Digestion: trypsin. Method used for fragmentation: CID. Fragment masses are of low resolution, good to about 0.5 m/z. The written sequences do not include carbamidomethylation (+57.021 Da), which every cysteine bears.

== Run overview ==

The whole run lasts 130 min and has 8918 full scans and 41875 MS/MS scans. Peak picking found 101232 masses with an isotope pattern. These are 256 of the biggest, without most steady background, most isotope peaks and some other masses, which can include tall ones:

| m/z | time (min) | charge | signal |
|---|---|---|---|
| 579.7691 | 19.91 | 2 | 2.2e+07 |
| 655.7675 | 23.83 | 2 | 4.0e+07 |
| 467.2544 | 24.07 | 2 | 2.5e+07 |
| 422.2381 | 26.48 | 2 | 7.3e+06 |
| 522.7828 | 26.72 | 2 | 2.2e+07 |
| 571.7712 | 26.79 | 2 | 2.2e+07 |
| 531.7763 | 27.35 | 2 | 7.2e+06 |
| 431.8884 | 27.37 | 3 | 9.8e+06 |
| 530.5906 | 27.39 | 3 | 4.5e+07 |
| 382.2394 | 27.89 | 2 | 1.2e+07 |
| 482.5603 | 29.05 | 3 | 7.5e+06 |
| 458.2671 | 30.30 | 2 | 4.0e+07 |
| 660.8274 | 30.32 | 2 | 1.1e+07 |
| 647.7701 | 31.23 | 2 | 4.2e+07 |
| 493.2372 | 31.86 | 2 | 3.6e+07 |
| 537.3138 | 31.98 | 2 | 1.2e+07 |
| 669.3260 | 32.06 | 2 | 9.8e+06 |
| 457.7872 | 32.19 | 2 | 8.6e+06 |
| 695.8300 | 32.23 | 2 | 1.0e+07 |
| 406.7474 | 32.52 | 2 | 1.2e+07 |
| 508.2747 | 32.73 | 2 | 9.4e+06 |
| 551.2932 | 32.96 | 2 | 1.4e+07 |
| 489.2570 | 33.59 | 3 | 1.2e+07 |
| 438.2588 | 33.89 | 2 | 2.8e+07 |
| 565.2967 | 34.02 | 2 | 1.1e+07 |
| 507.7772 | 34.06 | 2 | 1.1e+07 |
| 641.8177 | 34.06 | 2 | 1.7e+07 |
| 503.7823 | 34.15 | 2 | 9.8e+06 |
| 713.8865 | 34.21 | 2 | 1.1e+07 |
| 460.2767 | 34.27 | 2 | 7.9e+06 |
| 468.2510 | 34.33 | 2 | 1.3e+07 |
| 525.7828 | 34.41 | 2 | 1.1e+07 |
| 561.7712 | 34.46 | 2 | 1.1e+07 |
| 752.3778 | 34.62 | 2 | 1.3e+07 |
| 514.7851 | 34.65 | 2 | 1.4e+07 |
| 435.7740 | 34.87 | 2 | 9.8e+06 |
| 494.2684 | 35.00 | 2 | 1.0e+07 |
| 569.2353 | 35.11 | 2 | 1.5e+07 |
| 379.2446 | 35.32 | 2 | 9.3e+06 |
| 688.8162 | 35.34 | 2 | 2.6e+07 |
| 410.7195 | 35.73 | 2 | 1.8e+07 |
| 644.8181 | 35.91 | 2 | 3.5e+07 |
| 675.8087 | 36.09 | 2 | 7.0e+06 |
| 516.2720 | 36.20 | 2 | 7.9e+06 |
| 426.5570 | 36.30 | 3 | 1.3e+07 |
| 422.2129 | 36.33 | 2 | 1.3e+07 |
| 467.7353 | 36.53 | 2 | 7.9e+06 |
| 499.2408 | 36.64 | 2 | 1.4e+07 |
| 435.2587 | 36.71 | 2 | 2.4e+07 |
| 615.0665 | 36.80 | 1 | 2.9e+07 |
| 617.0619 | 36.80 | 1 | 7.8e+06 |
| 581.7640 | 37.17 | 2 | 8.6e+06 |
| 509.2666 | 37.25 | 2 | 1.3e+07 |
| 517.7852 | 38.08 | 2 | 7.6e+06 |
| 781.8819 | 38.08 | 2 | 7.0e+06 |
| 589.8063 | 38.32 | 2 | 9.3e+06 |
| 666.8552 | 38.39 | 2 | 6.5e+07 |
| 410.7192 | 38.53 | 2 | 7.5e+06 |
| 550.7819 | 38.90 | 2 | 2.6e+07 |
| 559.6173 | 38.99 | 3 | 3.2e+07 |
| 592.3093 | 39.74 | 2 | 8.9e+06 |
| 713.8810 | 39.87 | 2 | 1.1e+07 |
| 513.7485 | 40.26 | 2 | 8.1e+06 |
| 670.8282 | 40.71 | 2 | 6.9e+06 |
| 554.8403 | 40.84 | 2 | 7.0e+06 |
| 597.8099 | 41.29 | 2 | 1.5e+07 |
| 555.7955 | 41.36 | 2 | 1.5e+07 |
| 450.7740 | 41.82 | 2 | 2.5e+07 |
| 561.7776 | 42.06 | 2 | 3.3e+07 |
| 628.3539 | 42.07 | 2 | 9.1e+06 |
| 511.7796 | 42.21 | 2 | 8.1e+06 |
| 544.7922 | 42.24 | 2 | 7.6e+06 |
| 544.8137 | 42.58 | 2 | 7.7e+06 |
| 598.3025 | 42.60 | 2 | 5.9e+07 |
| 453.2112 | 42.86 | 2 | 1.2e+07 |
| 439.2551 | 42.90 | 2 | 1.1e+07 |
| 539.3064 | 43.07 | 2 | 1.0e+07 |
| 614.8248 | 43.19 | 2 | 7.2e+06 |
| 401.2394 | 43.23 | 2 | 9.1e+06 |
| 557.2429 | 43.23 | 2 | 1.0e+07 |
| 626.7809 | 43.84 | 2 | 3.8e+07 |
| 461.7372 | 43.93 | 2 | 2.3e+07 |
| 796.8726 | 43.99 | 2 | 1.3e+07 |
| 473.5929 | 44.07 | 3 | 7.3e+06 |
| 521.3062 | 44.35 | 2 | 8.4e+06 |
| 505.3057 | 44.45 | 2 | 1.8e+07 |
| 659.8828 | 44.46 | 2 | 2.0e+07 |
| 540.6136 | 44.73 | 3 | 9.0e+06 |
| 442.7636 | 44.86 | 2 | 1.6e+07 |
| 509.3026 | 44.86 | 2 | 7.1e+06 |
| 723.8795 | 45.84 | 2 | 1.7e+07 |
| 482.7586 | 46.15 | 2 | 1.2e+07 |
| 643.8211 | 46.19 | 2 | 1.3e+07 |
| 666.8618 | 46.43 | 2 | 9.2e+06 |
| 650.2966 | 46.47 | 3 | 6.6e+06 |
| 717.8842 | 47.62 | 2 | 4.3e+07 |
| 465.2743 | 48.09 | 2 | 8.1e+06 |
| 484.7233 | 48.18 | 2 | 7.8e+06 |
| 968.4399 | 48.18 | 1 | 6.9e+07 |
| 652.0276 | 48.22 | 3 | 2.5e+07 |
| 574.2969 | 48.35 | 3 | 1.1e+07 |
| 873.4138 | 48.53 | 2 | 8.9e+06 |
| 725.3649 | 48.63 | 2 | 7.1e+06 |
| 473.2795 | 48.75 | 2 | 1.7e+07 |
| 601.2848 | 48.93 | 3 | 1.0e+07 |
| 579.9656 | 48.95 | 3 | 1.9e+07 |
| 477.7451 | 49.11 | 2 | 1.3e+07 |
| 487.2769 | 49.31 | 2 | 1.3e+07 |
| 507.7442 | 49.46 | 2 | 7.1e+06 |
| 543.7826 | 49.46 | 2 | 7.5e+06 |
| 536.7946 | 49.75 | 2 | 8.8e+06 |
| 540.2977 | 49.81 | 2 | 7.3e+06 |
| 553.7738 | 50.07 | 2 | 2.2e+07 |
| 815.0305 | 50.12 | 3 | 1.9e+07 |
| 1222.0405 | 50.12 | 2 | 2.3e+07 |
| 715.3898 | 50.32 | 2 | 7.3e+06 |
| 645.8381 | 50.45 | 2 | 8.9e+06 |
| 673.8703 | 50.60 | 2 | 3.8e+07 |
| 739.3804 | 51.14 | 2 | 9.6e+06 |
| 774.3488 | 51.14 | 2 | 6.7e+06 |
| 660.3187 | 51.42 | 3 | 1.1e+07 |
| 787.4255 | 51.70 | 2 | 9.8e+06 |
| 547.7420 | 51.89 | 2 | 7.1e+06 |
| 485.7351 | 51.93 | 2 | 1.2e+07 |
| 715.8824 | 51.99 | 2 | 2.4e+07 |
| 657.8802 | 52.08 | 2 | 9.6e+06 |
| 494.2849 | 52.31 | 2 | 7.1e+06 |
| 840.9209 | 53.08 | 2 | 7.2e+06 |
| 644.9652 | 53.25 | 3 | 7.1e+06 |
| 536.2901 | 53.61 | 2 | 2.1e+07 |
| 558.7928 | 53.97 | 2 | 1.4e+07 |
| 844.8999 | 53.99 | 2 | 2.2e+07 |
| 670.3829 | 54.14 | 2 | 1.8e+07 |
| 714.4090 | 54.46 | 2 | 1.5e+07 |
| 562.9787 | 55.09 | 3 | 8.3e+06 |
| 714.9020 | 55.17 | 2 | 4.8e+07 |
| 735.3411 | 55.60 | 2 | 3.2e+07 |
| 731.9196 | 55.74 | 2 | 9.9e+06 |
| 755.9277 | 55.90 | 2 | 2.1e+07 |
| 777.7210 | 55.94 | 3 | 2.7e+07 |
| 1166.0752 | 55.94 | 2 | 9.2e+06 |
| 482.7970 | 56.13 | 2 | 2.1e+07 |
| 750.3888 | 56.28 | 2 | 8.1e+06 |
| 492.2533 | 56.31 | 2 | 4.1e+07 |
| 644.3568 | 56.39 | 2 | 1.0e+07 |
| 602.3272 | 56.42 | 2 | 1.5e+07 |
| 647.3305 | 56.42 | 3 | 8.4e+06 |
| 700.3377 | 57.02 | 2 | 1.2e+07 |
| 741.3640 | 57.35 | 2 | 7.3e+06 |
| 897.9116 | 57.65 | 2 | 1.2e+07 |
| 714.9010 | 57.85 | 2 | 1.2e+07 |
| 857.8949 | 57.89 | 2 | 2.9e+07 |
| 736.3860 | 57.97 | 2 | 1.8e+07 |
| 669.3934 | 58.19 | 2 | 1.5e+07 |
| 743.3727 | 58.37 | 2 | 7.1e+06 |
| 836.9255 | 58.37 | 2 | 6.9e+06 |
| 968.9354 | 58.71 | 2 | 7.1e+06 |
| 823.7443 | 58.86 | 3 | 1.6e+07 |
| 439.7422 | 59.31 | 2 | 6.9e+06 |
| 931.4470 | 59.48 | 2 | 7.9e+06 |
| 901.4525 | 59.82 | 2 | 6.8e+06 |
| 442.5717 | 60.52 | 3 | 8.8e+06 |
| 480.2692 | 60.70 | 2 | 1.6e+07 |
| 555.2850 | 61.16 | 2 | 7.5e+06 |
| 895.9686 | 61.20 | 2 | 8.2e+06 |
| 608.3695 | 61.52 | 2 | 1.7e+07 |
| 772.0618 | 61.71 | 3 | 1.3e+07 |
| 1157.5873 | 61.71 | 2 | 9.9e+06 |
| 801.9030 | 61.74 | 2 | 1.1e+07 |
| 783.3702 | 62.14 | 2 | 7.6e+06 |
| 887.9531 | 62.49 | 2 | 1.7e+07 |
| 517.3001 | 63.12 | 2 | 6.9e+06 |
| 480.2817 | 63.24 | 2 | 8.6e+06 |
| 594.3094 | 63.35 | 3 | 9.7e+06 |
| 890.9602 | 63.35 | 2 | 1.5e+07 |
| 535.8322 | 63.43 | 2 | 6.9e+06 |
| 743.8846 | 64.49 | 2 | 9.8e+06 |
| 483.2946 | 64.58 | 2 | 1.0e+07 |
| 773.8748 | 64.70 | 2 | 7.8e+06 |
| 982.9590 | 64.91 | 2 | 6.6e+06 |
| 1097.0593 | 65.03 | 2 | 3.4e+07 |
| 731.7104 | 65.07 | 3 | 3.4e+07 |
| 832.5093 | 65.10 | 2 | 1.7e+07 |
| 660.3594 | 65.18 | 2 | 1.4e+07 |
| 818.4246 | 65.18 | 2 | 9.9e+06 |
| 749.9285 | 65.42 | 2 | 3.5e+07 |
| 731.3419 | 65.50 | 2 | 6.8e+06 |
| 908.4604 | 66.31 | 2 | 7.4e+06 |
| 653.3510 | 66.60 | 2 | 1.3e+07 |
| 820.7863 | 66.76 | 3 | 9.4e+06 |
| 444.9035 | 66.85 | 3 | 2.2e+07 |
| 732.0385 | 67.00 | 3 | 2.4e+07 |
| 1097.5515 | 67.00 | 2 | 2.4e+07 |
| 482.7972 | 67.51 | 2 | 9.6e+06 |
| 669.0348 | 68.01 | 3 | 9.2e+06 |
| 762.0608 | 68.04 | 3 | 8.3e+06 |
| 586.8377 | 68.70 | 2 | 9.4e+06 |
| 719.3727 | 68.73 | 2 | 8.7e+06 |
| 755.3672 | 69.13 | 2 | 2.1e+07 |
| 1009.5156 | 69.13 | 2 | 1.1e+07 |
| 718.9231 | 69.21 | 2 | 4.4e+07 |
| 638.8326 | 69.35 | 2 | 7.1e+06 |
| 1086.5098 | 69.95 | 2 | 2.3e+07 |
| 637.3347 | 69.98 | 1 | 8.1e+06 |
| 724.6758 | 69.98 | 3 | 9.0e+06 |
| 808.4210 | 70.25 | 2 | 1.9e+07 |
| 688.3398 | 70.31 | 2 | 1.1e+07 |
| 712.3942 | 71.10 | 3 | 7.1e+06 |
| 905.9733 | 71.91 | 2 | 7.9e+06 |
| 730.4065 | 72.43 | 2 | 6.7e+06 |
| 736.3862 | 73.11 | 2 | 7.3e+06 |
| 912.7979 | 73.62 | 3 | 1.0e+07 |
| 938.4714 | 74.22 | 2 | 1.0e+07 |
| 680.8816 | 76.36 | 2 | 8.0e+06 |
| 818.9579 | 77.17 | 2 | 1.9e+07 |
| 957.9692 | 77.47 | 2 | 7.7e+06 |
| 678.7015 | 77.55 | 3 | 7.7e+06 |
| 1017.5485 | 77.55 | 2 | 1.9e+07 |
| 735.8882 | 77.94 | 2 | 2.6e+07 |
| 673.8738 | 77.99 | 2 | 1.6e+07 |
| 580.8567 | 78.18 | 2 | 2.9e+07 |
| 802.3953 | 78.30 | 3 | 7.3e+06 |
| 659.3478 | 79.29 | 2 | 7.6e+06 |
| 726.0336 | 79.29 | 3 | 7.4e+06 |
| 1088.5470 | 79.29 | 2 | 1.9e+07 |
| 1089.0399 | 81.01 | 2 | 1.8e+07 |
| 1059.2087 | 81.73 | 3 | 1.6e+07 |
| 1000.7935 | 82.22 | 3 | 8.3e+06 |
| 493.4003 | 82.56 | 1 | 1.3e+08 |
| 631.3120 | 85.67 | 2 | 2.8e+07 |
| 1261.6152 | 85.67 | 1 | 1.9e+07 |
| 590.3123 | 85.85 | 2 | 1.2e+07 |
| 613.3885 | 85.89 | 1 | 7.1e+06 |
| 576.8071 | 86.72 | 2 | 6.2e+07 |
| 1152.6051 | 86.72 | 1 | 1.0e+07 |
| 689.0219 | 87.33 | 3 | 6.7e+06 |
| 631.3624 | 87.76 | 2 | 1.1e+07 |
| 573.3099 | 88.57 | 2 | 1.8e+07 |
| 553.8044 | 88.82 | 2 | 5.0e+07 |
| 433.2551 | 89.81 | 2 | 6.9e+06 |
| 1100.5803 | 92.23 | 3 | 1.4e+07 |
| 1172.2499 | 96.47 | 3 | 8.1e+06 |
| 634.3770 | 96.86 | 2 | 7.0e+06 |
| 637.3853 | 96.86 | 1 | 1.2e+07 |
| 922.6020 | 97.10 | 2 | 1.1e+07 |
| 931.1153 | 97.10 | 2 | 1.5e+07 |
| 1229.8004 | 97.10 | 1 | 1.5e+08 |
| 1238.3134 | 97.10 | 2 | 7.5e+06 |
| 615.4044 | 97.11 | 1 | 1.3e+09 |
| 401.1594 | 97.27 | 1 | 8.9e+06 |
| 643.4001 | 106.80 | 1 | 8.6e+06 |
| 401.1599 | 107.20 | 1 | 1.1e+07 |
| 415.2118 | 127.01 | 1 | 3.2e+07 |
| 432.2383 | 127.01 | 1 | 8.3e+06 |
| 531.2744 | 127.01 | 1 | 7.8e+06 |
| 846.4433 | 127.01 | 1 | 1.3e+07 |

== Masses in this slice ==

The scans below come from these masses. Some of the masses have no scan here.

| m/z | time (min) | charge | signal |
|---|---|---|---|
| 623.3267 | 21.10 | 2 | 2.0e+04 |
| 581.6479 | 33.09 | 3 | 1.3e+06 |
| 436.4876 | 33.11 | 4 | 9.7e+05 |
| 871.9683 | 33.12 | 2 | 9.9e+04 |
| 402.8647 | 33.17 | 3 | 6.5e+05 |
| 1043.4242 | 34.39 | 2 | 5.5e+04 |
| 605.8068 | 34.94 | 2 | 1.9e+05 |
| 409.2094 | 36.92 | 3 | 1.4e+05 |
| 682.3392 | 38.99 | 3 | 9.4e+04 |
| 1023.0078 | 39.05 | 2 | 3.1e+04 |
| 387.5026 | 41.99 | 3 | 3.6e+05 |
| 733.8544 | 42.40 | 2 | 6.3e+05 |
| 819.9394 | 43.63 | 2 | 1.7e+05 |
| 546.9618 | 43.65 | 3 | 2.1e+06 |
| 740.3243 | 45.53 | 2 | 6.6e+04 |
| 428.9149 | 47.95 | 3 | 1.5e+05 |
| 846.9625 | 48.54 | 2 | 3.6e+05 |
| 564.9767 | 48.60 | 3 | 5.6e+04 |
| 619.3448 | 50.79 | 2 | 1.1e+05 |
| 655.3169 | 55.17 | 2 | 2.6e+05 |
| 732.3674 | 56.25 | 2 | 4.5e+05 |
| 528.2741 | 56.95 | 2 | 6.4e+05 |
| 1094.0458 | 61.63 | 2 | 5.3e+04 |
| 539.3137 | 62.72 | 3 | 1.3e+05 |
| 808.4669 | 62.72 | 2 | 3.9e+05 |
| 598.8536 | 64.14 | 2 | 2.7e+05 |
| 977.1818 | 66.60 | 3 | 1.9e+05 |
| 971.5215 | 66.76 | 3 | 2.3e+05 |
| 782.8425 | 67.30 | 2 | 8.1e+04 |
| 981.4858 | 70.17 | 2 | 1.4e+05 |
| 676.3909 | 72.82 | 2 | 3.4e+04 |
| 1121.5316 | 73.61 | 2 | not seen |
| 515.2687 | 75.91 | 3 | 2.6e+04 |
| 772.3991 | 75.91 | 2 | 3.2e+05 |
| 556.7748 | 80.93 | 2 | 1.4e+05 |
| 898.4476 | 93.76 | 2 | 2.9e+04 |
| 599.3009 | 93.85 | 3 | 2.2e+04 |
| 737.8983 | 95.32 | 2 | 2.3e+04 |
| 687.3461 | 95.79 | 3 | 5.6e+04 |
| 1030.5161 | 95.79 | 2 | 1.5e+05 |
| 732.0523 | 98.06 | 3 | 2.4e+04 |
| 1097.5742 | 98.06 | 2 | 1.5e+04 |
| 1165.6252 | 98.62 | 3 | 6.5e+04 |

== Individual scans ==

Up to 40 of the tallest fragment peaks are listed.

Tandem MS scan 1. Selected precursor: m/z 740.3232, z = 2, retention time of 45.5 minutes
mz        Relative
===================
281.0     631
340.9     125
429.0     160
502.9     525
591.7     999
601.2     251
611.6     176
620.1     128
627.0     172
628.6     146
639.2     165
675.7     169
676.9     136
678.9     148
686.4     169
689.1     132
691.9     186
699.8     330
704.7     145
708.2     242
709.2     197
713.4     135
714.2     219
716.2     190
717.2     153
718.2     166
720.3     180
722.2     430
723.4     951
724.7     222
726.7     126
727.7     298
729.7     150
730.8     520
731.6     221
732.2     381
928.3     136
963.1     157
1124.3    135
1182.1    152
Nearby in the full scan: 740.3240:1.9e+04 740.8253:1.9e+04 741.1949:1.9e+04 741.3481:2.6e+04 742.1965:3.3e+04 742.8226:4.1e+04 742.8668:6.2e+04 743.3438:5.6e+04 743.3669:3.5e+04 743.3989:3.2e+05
What it could be: no peptide assigned

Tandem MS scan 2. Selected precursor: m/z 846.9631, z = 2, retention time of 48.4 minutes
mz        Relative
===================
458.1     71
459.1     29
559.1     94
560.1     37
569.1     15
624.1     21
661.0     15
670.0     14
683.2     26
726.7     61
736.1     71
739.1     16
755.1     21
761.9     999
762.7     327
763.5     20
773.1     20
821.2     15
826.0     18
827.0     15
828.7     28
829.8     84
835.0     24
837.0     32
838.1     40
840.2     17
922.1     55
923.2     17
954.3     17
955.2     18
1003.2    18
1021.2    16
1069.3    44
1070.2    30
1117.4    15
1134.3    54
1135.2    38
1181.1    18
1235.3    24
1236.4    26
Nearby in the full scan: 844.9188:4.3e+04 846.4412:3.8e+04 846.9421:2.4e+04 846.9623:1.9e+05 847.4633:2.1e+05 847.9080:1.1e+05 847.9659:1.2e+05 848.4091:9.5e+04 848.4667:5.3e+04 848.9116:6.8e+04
What it could be: {"AVPENIDNPAITPITK": "90%"}
Ion assignments:
y14++: 761.9
y5: 559.1
y4: 458.1
b11: 1134.3
y10: 1069.3
b11 iso1: 1135.2
y5 iso1: 560.1
y10 iso1: 1070.2
y4 iso1: 459.1
b12: 1235.3
b6: 624.1

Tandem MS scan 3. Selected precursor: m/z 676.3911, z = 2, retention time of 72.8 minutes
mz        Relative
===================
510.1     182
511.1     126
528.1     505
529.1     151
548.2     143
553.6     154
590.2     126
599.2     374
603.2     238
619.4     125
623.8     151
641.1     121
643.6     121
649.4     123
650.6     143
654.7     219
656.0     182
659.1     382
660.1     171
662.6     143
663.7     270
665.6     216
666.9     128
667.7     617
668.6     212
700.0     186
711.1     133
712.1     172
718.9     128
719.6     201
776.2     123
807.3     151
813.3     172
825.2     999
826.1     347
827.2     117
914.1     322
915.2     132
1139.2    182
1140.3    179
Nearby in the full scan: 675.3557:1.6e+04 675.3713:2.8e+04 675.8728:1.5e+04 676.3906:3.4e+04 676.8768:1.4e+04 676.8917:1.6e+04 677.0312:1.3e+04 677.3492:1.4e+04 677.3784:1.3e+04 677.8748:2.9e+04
What it could be: {"LVGSNGLYLFLR": "40%"}
Ion assignments:
parent-H2O++: 667.7
b6: 528.1
b6 iso1: 529.1
y4: 548.2

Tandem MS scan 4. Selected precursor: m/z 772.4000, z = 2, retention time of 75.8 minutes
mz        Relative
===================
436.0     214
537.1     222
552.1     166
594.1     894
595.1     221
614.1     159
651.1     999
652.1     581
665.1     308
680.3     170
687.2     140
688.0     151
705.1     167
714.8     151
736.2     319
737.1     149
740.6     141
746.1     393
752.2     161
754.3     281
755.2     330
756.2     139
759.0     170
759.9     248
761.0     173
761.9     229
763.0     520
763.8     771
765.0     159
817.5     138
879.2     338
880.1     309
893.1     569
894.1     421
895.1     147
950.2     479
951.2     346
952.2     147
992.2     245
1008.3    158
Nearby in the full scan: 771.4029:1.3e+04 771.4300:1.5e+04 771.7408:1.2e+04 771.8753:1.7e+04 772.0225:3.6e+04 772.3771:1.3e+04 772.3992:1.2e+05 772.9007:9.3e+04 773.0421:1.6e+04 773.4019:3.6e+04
What it could be: {"GLFYALDLGGTNFR": "99%"}
Ion assignments:
y6: 651.1
y5: 594.1
b8: 893.1
parent-H2O++: 763.0
b9: 950.2
b9 iso1: 951.2
y8: 879.2
b6: 665.1
y9: 992.2
y4: 537.1
y5 iso1: 595.1
y3: 436.0
b5: 552.1
a7: 752.2
y12++: 687.2

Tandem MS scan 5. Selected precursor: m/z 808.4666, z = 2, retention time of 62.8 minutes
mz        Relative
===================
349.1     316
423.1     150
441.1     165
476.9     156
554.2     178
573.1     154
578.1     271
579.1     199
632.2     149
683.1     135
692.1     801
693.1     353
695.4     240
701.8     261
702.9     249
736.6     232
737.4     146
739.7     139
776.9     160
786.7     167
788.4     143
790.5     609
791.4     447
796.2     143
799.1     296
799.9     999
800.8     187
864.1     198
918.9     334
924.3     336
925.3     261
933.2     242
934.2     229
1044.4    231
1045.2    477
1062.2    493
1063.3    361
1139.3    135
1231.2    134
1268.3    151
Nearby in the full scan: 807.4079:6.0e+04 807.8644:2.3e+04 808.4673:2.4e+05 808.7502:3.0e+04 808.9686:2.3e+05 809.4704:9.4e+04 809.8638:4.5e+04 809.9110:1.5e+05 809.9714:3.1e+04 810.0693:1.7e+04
What it could be: {"LITLLEQINTQTTK": "99%"}
Ion assignments:
y6: 692.1
y9: 1062.2
y9 iso1: 1063.3
y6 iso1: 693.1
b8: 924.3
y3: 349.1
parent-H2O++: 799.1
y5: 578.1
y8: 933.2
y12++: 695.4
y9-H2O: 1044.4
b5: 554.2
b4: 441.1
y4: 476.9
b4-H2O: 423.1
b6: 683.1

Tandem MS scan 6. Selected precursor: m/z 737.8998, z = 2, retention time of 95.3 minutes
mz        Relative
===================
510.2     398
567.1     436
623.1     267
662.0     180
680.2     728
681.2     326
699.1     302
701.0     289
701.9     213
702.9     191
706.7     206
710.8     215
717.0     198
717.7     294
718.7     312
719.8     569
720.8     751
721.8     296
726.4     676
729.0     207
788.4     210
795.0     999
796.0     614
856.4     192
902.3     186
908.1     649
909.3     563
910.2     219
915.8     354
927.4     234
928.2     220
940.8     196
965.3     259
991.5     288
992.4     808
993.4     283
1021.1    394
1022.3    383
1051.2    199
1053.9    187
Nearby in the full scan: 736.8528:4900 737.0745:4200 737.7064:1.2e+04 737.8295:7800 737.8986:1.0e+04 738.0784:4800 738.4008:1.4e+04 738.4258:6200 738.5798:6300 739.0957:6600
What it could be: {"GPLWILGDIFMGR": "90%"}
Ion assignments:
y7: 795.0
b6: 680.2
y8: 908.1
y7 iso1: 796.0
b5: 567.1
y4: 510.2
y9: 1021.1
b6 iso1: 681.2
y5: 623.1
b9: 965.3
parent-H2O++: 729.0

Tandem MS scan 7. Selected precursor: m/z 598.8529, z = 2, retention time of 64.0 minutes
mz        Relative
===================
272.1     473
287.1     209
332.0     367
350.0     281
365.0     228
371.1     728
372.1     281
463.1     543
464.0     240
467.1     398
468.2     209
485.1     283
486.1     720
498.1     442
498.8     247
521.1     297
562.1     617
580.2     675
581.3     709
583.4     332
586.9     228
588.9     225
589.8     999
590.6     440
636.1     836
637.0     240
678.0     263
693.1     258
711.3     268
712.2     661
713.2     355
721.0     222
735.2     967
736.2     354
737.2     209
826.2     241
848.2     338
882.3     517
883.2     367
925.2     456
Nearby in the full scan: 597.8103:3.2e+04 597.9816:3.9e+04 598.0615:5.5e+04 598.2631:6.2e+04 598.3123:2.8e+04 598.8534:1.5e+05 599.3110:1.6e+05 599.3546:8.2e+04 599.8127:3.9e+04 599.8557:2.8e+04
What it could be: {"GSGIGLILDVPR": "99%"}
Ion assignments:
parent-H2O++: 589.8
y3: 371.1
y4: 486.1
b7-H2O: 580.2
y6: 712.2
y8: 882.3
y2: 272.1
b10: 925.2
y9++: 498.1
b6-H2O: 467.1
y8 iso1: 883.2
y6 iso1: 713.2
b6: 485.1
b5: 372.1
b8: 711.3
b9: 826.2
a4: 287.1

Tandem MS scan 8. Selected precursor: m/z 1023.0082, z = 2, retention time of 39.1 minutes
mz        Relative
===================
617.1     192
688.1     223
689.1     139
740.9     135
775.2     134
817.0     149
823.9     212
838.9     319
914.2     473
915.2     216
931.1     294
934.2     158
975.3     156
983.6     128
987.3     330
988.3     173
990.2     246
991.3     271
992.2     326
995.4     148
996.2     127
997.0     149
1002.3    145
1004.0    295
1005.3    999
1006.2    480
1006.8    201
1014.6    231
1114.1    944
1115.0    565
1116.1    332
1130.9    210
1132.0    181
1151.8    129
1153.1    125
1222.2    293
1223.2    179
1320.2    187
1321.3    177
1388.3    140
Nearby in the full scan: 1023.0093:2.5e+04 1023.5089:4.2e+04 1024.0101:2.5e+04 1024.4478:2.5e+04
What it could be: {"ILTAVVQGM[Oxidation]NANEANNDVR": "90%"}
Ion assignments:
y8-NH3: 914.2
y8: 931.1
y6: 688.1
y8-NH3 iso1: 915.2
y15++: 823.9
y5: 617.1
y12: 1320.2
y12 iso1: 1321.3
y7: 817.0
y9: 1002.3

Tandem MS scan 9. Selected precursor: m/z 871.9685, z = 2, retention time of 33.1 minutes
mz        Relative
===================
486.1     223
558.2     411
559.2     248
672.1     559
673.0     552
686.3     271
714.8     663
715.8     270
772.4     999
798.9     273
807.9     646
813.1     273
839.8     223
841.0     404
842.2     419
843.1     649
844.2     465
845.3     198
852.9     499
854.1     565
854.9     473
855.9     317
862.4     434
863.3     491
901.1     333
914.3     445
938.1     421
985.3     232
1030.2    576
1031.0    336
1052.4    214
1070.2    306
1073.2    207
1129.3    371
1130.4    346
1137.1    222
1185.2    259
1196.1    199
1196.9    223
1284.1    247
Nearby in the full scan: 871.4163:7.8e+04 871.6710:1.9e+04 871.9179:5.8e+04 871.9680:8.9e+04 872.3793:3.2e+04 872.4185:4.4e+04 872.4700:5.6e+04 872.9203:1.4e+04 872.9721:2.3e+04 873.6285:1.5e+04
What it could be: {"KEEVKVEVEDGNVLR": "99%"}
Ion assignments:
y14++: 807.9
y9: 1030.2
b7: 842.2
y5: 558.2
y10: 1129.3
y9 iso1: 1031.0
y8: 901.1
b9: 1070.2
y14-H2O++: 798.9
b10: 1185.2
b4: 486.1
b9-H2O: 1052.4

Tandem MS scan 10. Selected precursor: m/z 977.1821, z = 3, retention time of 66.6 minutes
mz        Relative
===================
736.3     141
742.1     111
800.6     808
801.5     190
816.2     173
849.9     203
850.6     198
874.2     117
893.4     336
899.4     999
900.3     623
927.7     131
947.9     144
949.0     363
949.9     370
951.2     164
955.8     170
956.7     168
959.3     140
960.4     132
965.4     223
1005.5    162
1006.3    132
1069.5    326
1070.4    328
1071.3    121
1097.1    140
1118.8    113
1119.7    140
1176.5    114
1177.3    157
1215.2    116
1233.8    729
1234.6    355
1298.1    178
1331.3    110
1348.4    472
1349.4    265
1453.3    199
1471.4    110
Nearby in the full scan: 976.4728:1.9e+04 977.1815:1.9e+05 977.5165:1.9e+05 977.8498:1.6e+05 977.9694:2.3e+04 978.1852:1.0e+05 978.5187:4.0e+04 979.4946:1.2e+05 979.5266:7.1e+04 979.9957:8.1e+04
What it could be: {"SM[Oxidation]TQNN[Deamidated]VGALVVVKPGEQTSIAGIITER": "45%", "SM[Oxidation]TQN[Deamidated]NVGALVVVKPGEQTSIAGIITER": "35%"}
Too few site-determining ions to place the modification firmly.
Ion assignments for the leading candidate:
y17++ or y26+++: 899.4
y15++: 800.6
y24++: 1233.8
y26++: 1348.4
y18++: 949.0
y21++: 1069.5
y16++: 849.9
y25++: 1298.1
y19++ or a10: 1005.5
y14++: 736.3
y23++: 1176.5

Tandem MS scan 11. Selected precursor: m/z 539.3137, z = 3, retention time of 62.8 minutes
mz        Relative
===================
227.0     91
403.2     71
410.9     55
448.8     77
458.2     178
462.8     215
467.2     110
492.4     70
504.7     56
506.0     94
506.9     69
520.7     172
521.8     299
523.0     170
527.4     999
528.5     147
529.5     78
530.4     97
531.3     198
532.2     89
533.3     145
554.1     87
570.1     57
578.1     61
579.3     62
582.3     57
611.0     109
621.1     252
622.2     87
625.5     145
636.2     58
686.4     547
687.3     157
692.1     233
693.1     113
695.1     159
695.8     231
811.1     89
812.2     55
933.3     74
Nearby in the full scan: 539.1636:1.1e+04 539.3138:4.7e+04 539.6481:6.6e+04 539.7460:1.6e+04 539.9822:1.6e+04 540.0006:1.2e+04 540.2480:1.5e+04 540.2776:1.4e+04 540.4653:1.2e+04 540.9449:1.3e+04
The same neutral mass as scan 5, in a different charge state and at about the same time. The peaks in common include that scan's b5, y5, y6, y8 and y12++.
What it could be: {"LITLLEQINTQTTK": "90%"}
Ion assignments:
y12-H2O++: 686.4
y6: 692.1
y12++: 695.8
b8++: 462.8
y8-H2O++: 458.2
parent-H2O+++: 533.3
b11-H2O++: 625.5
y6 iso1: 693.1
y8++: 467.2
b2: 227.0
b5: 554.1
y8: 933.3
y7++: 403.2
y10-H2O++: 579.3
y5: 578.1
b10++: 570.1

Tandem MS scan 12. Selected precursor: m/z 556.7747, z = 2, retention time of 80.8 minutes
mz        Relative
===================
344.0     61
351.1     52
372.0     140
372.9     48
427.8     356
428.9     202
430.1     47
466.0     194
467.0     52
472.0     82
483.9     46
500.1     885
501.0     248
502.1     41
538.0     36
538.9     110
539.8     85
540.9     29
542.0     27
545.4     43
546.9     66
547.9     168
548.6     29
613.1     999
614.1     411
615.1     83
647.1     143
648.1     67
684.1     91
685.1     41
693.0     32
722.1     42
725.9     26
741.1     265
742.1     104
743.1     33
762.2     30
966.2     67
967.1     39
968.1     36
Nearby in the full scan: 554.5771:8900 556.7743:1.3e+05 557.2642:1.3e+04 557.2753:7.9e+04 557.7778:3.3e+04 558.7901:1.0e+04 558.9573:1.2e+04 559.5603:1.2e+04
What it could be: {"[Gln->pyro-Glu]-QFIGAFDGFK": "99%"}
Ion assignments:
y5: 613.1
b5: 500.1
y5 iso1: 614.1
y8++: 427.8
y7: 741.1
b5 iso1: 501.0
y4: 466.0
parent-H2O++: 547.9
b6: 647.1
b3: 372.0
y7 iso1: 742.1
y6: 684.1
a5: 472.0
b6 iso1: 648.1
b9: 966.2
a3: 344.0
y3: 351.1
y4 iso1: 467.0
b3 iso1: 372.9
y6 iso1: 685.1
b9 iso1: 967.1
b7: 762.2

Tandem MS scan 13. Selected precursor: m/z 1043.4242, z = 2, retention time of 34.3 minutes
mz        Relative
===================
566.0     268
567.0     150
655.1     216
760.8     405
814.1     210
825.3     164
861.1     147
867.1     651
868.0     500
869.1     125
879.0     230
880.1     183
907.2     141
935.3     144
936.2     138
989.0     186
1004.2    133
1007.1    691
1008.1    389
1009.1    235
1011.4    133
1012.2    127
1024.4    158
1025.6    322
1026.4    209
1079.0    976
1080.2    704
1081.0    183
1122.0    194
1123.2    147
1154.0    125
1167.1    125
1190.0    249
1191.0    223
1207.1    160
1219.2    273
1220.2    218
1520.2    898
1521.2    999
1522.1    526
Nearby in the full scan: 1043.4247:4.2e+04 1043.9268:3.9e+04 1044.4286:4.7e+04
What it could be: {"SGEYEPSEQPDPDTDYEK": "90%"}
Ion assignments:
y13 iso1: 1521.2
y9: 1079.0
y13: 1520.2
y9 iso1: 1080.2
b9: 1007.1
y7: 867.1
y13++: 760.8
b9 iso1: 1008.1
b11: 1219.2
b5: 566.0
b8: 879.0
b11 iso1: 1220.2
y5: 655.1
y14++: 825.3
y10: 1207.1
b8-H2O: 861.1

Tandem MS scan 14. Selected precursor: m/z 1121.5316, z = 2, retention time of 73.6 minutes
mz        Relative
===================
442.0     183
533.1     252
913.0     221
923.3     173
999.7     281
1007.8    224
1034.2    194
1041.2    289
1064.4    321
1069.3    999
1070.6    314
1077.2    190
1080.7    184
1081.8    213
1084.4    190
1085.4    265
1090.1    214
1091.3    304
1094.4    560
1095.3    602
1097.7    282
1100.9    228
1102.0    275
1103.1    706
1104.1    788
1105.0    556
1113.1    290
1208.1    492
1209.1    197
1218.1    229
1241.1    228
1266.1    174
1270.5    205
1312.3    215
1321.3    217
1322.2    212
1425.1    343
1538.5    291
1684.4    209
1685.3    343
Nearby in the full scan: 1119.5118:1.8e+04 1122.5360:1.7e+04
What it could be: {"QGMAAVFSEINSCGGSLTSGLR": "90%"}
Ion assignments:
y11: 1094.4
y12: 1208.1
y5: 533.1
y13: 1321.3
y13 iso1: 1322.2
y12 iso1: 1209.1
b10: 1034.2
y11-NH3: 1077.2
b5-NH3: 442.0

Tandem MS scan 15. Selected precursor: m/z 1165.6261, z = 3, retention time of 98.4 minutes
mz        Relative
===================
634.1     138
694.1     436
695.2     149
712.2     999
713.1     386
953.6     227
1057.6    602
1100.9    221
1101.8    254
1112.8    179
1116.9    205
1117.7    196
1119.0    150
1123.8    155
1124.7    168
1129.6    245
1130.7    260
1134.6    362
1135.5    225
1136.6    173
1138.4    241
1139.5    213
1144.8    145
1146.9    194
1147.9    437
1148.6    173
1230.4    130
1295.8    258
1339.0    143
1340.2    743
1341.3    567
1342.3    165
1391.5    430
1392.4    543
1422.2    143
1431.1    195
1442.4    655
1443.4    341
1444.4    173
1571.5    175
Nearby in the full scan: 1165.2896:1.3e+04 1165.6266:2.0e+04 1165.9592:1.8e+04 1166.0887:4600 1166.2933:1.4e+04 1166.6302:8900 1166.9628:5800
What it could be: {"QLQQTLPPATLASTWSSLQPQQQLTLQSILSS at M+1": "25%"}
Ion assignments:
b6: 712.2
b6 iso1: 713.1
b18-H2O++: 953.6
b26++: 1431.1
y6: 634.1

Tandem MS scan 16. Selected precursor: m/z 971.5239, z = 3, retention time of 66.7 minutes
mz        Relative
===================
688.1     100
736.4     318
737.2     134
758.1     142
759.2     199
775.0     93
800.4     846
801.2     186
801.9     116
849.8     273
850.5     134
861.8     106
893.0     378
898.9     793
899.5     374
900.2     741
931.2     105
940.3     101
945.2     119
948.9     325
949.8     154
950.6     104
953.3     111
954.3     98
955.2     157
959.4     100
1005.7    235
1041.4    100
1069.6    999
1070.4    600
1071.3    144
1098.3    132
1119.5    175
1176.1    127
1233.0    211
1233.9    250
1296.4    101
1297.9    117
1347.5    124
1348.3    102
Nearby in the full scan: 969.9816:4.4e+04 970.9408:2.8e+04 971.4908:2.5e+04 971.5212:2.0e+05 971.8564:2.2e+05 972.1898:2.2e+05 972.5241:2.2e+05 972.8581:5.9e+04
What it could be: {"SMTQNNVGALVVVKPGEQTSIAGIITER": "99%"}
Ion assignments:
y21++: 1069.6
y15++: 800.4
y17++: 899.5
y18++: 948.9
y14++: 736.4
y19++: 1005.7
y22++: 1119.5
y16++: 850.5
y23++: 1176.1
y9: 959.4
y13++ or y6: 688.1
y20++: 1041.4

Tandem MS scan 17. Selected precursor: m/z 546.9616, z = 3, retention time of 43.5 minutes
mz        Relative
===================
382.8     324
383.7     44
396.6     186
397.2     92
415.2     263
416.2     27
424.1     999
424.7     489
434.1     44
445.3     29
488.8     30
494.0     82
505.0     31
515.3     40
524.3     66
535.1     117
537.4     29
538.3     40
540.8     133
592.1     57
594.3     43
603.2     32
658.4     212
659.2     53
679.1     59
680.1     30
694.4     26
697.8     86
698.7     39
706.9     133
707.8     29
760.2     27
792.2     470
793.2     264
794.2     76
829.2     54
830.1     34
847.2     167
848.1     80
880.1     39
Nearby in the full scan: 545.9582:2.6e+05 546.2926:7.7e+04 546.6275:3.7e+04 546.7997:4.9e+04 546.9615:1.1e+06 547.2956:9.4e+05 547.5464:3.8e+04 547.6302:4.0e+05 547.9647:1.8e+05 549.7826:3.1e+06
What it could be: {"LLDSHLIPSASAAESK": "99%"}
Ion assignments:
y9++: 424.1
b7: 792.2
b7 iso1: 793.2
y9-H2O++: 415.2
b7++: 396.6
y9: 847.2
y14++: 706.9
parent-H2O+++: 540.8
y14-H2O++: 697.8
y9 iso1: 848.1
b6: 679.1
y6: 592.1
y9-H2O: 829.2
y4: 434.1
y9-H2O iso1: 830.1
b12++: 603.2
y5: 505.0
b9++: 488.8
b6 iso1: 680.1
b8++: 445.3

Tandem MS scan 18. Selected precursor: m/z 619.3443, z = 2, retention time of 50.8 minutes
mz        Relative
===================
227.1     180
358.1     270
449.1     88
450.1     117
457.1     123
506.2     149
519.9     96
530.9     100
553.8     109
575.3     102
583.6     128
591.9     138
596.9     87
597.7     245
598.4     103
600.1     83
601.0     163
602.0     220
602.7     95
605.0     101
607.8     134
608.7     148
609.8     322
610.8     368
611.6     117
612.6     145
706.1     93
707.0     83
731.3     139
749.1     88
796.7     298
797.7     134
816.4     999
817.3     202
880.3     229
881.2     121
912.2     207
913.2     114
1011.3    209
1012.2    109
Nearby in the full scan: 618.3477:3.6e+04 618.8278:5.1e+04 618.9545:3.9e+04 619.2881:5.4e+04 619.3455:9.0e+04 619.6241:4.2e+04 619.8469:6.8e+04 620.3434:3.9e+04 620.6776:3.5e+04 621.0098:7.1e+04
What it could be: {"LLVYEYVPNK": "99%"}
Ion assignments:
y3: 358.1
b7: 880.3
y8: 1011.3
y7: 912.2
b2: 227.1
y8++: 506.2
y6-H2O: 731.3
y4: 457.1
b7 iso1: 881.2
y7 iso1: 913.2
y8 iso1: 1012.2
y6: 749.1
b5-H2O: 600.1

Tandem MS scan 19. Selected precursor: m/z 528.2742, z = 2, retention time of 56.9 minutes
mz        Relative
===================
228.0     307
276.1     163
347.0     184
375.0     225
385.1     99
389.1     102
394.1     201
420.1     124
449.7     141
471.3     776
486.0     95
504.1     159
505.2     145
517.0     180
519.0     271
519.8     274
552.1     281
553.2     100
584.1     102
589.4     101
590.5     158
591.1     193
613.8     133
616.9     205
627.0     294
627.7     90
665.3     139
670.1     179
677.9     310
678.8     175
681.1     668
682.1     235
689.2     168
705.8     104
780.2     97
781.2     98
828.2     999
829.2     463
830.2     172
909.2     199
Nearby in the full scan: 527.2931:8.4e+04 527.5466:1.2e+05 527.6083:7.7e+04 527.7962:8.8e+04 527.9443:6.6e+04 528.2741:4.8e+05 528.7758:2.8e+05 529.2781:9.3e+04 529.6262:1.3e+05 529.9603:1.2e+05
What it could be: {"GGLFEYIEK": "99%"}
Ion assignments:
y6: 828.2
y7++: 471.3
y5: 681.1
y6 iso1: 829.2
b3: 228.0
y4: 552.1
parent-H2O++: 519.0
y5 iso1: 682.1
b4: 375.0
b8: 909.2
y2: 276.1
b5: 504.1
y3: 389.1
y4 iso1: 553.2
b7: 780.2
b5-H2O: 486.0

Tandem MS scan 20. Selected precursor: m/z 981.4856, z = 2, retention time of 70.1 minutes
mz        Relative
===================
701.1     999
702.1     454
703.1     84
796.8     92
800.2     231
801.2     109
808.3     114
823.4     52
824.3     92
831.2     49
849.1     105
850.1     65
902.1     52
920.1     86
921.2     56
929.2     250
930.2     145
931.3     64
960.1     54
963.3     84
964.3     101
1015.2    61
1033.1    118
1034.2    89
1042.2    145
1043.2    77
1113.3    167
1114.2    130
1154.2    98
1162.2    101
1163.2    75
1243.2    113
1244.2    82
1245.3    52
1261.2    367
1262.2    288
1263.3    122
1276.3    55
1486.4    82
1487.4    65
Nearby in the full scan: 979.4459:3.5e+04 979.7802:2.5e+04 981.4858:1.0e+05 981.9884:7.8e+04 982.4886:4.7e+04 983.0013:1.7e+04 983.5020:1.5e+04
What it could be: {"DLSCPLYAIEVPSEVNR": "99%"}
Ion assignments:
y6: 701.1
y6 iso1: 702.1
b11: 1261.2
b11 iso1: 1262.2
y8: 929.2
y7: 800.2
y10: 1113.3
y8 iso1: 930.2
y9: 1042.2
y10 iso1: 1114.2
b9: 1033.1
b11-H2O: 1243.2
y7 iso1: 801.2
b7: 849.1
b10: 1162.2
b9 iso1: 1034.2
b8: 920.1
y13: 1486.4
b11-H2O iso1: 1244.2
y9 iso1: 1043.2
b10 iso1: 1163.2
b7 iso1: 850.1
y13 iso1: 1487.4
b9-H2O: 1015.2
b8 iso1: 921.2
y11: 1276.3
b8-H2O: 902.1
b7-H2O: 831.2

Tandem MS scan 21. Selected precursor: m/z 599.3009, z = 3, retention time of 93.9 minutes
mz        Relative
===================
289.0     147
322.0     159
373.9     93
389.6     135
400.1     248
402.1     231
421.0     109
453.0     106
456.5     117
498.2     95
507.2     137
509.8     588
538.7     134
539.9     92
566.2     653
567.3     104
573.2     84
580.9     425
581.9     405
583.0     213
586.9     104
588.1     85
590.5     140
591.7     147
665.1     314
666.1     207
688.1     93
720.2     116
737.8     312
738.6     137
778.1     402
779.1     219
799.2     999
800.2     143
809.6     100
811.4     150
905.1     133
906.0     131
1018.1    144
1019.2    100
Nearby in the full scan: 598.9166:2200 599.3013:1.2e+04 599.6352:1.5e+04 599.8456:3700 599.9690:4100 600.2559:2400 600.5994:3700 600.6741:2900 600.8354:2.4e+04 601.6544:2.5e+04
What it could be: {"FSDEQINAILDEVFR": "90%"}
Ion assignments:
b10++: 566.2
b9++: 509.8
y6: 778.1
y5: 665.1
b13++: 737.8
y6 iso1: 779.1
y2: 322.0
b14++: 811.4
y6++: 389.6
y9++: 538.7
b8: 905.1
b6: 720.2
y3: 421.0
b8++: 453.0
b12++: 688.1

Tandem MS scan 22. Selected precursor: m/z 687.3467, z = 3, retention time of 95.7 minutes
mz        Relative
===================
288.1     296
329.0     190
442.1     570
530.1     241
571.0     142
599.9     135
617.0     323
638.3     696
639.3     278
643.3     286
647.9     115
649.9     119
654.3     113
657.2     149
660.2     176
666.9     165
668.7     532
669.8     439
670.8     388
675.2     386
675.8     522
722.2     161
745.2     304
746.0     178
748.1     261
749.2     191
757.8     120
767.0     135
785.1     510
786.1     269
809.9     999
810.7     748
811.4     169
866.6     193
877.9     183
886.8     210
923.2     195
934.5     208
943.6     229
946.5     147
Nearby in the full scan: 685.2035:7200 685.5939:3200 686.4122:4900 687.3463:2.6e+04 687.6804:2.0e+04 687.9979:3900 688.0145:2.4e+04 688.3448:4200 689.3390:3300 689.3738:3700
What it could be: {"[Acetyl]-ATNLEDVPTTDLMSELLR": "99%"}
Ion assignments:
y14++: 809.9
y11++: 638.3
b4: 442.1
b7: 785.1
y5: 617.0
y13++: 745.2
y2: 288.1
b7 iso1: 786.1
y6: 748.1
y4: 530.1
b17++: 943.6
b16++: 886.8
b17-H2O++: 934.5
y16++: 923.2
y15++: 866.6
b3: 329.0
b16-H2O++: 877.9
b13++: 722.2
b12++: 657.2
b5: 571.0
b12-H2O++: 647.9

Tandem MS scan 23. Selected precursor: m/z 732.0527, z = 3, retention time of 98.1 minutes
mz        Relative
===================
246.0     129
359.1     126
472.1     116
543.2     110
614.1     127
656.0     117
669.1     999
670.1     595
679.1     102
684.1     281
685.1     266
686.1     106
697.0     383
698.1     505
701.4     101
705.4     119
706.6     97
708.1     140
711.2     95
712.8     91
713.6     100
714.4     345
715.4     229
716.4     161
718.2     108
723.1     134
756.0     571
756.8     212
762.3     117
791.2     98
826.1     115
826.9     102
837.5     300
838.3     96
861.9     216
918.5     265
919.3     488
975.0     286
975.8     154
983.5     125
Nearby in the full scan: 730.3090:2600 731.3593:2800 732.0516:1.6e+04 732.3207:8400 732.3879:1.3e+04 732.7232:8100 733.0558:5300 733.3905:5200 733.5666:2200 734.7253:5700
What it could be: {"DLEYYPSGSIVDGLAAALLAR": "99%"}
Ion assignments:
y16++: 756.0
y18++: 919.3
y17++: 837.5
b5: 684.1
b18++: 918.5
b17++: 861.9
y2: 246.0
y6: 614.1
y3: 359.1
y19++: 983.5
y4: 472.1
y5: 543.2

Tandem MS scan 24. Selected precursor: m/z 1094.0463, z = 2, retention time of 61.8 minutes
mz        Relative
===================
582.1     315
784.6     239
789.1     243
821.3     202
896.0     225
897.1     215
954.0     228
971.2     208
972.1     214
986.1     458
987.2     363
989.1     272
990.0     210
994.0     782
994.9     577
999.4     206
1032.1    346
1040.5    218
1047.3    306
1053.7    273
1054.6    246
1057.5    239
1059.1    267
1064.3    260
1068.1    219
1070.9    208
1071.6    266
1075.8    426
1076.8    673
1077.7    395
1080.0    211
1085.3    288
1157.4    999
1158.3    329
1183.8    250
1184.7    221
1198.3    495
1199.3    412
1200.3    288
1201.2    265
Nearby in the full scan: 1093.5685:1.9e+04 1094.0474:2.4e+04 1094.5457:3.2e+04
What it could be: {"EAPAGTYDAIIVDSSDPIGPAK": "90%"}
Ion assignments:
y20++: 994.0
y12: 1198.3
y10: 986.1
y12 iso1: 1199.3
y10 iso1: 987.2
y6: 582.1
y11: 1085.3
b10: 989.1
y11-NH3: 1068.1
b10 iso1: 990.0
b10-H2O: 971.2

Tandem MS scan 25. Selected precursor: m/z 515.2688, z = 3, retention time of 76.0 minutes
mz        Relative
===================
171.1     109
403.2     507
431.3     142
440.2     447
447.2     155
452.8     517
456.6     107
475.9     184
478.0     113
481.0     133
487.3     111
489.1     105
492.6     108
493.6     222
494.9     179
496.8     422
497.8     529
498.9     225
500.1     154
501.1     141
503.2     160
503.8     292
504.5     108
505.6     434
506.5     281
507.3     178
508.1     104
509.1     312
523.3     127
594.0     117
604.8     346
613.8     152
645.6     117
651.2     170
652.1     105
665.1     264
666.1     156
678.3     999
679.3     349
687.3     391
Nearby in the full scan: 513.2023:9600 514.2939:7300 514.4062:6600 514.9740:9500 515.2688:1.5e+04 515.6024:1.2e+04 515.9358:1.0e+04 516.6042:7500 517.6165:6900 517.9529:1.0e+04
What it could be: {"GLFYALDLGGTNFR": "99%"}
Ion assignments:
y8++: 440.2
y9++: 496.8
y12++: 687.3
b9++: 475.9
y6: 651.2
b8++: 447.2
y11++: 613.8
b2: 171.1
b10++: 504.5

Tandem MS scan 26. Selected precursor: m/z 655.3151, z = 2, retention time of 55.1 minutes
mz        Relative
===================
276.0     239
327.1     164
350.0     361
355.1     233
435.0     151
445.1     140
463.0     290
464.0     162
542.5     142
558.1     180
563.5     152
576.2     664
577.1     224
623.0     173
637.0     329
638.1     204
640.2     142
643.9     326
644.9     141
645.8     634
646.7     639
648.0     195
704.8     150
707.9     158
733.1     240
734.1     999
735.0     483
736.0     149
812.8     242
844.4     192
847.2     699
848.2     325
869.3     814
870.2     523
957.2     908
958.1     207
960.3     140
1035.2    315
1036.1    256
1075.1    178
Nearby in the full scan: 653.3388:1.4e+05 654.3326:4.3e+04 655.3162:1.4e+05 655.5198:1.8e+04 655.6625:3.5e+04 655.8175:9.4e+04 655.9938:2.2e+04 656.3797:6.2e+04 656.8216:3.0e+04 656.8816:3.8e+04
What it could be: {"SFDILSDEEVR": "95%"}
Ion assignments:
y6: 734.1
y7: 847.2
b5: 576.2
parent-H2O++: 646.7
y6 iso1: 735.0
b3: 350.0
y7 iso1: 848.2
b4: 463.0
b5 iso1: 577.1
b5-H2O: 558.1
a4: 435.0
y8: 960.3
b4-H2O: 445.1

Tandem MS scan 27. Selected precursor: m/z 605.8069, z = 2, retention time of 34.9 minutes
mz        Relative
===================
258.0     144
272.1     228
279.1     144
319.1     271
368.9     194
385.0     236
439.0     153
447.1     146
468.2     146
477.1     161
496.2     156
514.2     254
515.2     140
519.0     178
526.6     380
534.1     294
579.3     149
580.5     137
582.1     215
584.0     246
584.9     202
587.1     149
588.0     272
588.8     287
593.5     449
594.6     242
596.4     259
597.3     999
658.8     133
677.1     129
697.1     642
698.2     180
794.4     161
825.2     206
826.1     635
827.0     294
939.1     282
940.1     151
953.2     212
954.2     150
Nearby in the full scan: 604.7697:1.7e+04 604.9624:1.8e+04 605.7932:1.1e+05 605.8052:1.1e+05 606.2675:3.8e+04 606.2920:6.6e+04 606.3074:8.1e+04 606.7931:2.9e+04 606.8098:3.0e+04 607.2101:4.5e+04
What it could be: {"SALLEYSQSGR": "99%"}
Ion assignments:
y6: 697.1
y7: 826.1
y9++: 526.6
y5: 534.1
y7 iso1: 827.0
y8: 939.1
y3: 319.1
b5: 514.2
b4: 385.0
b3: 272.1
y6 iso1: 698.2
b5-H2O: 496.2
y8 iso1: 940.1
y4: 447.1
b6: 677.1

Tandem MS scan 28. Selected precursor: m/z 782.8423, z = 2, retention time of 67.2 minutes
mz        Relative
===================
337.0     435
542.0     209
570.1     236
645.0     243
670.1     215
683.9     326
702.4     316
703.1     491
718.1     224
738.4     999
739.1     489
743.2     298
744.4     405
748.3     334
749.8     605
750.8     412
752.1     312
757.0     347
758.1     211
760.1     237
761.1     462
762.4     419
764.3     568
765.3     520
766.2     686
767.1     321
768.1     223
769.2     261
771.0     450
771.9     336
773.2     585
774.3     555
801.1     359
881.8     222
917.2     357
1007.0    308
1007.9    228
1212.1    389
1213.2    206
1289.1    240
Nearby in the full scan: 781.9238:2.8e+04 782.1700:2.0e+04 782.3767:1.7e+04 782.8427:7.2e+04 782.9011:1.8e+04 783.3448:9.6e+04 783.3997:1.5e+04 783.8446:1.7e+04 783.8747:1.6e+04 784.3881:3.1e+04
What it could be: {"DLPPFACSQCLDAA": "35%"}
Ion assignments:
y7: 764.3
b5: 570.1

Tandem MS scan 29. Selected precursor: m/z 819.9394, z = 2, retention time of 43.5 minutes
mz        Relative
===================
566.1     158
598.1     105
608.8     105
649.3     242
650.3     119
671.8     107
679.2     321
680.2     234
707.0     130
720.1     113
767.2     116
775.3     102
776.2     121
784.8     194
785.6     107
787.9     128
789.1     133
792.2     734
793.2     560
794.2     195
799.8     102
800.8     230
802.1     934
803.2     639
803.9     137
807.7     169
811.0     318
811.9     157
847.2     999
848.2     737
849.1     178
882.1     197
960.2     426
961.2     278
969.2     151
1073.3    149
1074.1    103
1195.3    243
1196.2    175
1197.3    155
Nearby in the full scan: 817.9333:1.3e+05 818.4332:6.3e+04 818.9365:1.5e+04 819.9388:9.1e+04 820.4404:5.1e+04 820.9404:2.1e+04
The same neutral mass as scan 17, in a different charge state and at about the same time. The peaks in common include scan 17's b6, b7 and y9.
What it could be: {"LLDSHLIPSASAAESK": "90%"}
Ion assignments:
y9: 847.2
b7: 792.2
y10: 960.2
b6: 679.2
parent-H2O++: 811.0
y10 iso1: 961.2
y13++: 649.3
b5: 566.1
y11: 1073.3
y11 iso1: 1074.1

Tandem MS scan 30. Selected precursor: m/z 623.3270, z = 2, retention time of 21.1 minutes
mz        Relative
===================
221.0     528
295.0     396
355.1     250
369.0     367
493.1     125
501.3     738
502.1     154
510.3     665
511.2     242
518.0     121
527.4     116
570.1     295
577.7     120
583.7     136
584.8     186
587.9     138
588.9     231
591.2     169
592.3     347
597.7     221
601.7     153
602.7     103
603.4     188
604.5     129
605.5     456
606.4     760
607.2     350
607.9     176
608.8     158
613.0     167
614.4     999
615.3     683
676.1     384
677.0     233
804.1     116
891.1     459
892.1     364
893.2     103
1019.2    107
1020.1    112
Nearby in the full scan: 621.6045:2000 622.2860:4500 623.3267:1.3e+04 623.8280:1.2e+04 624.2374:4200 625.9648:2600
What it could be: {"LLQSQSDNNVK": "98%"}
Ion assignments:
parent-H2O++: 614.4
y9++: 510.3
y8: 891.1
y5++: 295.0
y6: 676.1
b5: 570.1
b3: 355.1
y5: 588.9
y7: 804.1
y9: 1019.2

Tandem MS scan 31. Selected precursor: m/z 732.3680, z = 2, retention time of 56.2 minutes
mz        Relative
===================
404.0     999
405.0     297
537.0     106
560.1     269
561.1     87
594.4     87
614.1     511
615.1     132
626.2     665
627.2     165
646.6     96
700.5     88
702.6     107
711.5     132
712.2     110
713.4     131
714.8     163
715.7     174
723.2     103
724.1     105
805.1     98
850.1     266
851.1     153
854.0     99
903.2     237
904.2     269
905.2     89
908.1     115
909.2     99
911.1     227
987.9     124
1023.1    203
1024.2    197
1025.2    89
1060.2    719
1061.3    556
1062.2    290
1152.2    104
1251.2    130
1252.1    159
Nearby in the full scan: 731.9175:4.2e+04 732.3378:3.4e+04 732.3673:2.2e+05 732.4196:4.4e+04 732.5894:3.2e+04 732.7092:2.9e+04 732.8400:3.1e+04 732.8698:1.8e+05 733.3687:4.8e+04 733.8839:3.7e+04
What it could be: {"LVVEDFM[Oxidation]PLPCK": "99%"}
Ion assignments:
y3: 404.0
b9: 1060.2
y10++: 626.2
b9 iso1: 1061.3
y5: 614.1
y3 iso1: 405.0
b7: 850.1
y8: 1023.1
b7 iso1: 851.1
y5 iso1: 615.1
y10: 1251.2
y7: 908.1
y9: 1152.2
parent-H2O++: 723.2

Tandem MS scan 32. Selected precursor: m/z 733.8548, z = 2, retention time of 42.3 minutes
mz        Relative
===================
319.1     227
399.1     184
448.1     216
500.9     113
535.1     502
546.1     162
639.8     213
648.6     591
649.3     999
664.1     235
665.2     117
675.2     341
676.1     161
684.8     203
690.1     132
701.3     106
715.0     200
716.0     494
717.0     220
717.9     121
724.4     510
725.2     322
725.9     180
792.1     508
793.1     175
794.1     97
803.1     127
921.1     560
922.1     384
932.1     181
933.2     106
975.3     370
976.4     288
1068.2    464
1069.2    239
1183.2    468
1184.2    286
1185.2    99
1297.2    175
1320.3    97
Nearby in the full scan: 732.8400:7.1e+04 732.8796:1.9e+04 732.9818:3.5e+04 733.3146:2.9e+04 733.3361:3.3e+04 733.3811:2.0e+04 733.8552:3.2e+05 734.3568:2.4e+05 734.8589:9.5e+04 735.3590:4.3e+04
What it could be: {"VALDFEQESETAK": "99%"}
Ion assignments:
y11++: 649.3
y8: 921.1
parent-H2O++: 724.4
y7: 792.1
y5: 535.1
y10: 1183.2
y9: 1068.2
y8 iso1: 922.1
b6: 675.2
y10 iso1: 1184.2
y9 iso1: 1069.2
y6: 664.1
y3: 319.1
y4: 448.1
b4: 399.1
b8: 932.1
y7 iso1: 793.1
b5: 546.1
b6 iso1: 676.1
b7: 803.1
y6 iso1: 665.2
b8 iso1: 933.2
b12: 1320.3

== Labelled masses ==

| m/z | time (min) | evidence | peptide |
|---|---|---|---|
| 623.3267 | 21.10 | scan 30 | LLQSQSDNNVK |
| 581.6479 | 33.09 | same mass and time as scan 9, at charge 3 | KEEVKVEVEDGNVLR |
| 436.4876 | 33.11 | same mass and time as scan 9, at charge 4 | KEEVKVEVEDGNVLR |
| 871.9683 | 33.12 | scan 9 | KEEVKVEVEDGNVLR |
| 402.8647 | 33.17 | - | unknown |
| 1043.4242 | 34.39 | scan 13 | SGEYEPSEQPDPDTDYEK |
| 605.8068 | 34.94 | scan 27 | SALLEYSQSGR |
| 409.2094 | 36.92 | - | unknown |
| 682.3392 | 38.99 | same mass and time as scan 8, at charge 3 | ILTAVVQGM[Oxidation]NANEANNDVR |
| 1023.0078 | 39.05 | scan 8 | ILTAVVQGM[Oxidation]NANEANNDVR |
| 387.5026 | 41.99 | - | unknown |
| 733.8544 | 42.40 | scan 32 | VALDFEQESETAK |
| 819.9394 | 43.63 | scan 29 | LLDSHLIPSASAAESK |
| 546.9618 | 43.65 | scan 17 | LLDSHLIPSASAAESK |
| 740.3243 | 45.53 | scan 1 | unknown |
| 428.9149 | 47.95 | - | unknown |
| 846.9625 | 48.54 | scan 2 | AVPENIDNPAITPITK |
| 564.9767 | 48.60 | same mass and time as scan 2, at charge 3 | AVPENIDNPAITPITK |
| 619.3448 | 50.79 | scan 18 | LLVYEYVPNK |
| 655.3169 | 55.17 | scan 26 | SFDILSDEEVR |
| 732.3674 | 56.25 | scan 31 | LVVEDFM[Oxidation]PLPCK |
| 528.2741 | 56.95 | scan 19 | GGLFEYIEK |
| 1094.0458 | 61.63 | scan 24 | EAPAGTYDAIIVDSSDPIGPAK |
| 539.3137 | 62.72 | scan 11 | LITLLEQINTQTTK |
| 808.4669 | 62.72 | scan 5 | LITLLEQINTQTTK |
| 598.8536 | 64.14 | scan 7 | GSGIGLILDVPR |
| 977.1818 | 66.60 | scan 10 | SM[Oxidation]TQNN[Deamidated]VGALVVVKPGEQTSIAGIITER (only a guess) |
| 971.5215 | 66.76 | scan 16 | SMTQNNVGALVVVKPGEQTSIAGIITER |
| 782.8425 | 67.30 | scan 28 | DLPPFACSQCLDAA (only a guess) |
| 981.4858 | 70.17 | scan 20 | DLSCPLYAIEVPSEVNR |
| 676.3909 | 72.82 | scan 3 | LVGSNGLYLFLR (only a guess) |
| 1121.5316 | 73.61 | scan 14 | QGMAAVFSEINSCGGSLTSGLR |
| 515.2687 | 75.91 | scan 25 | GLFYALDLGGTNFR |
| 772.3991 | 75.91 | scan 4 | GLFYALDLGGTNFR |
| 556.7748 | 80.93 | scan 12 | [Gln->pyro-Glu]-QFIGAFDGFK |
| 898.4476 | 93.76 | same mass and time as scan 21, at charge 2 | FSDEQINAILDEVFR |
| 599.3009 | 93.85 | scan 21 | FSDEQINAILDEVFR |
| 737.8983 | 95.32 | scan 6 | GPLWILGDIFMGR |
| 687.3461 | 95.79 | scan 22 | [Acetyl]-ATNLEDVPTTDLMSELLR |
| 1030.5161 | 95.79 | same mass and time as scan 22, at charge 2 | [Acetyl]-ATNLEDVPTTDLMSELLR |
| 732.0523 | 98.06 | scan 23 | DLEYYPSGSIVDGLAAALLAR |
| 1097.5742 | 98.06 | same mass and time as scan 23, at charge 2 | DLEYYPSGSIVDGLAAALLAR |
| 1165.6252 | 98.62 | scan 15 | QLQQTLPPATLASTWSSLQPQQQLTLQSILSS at M+1 (only a guess) |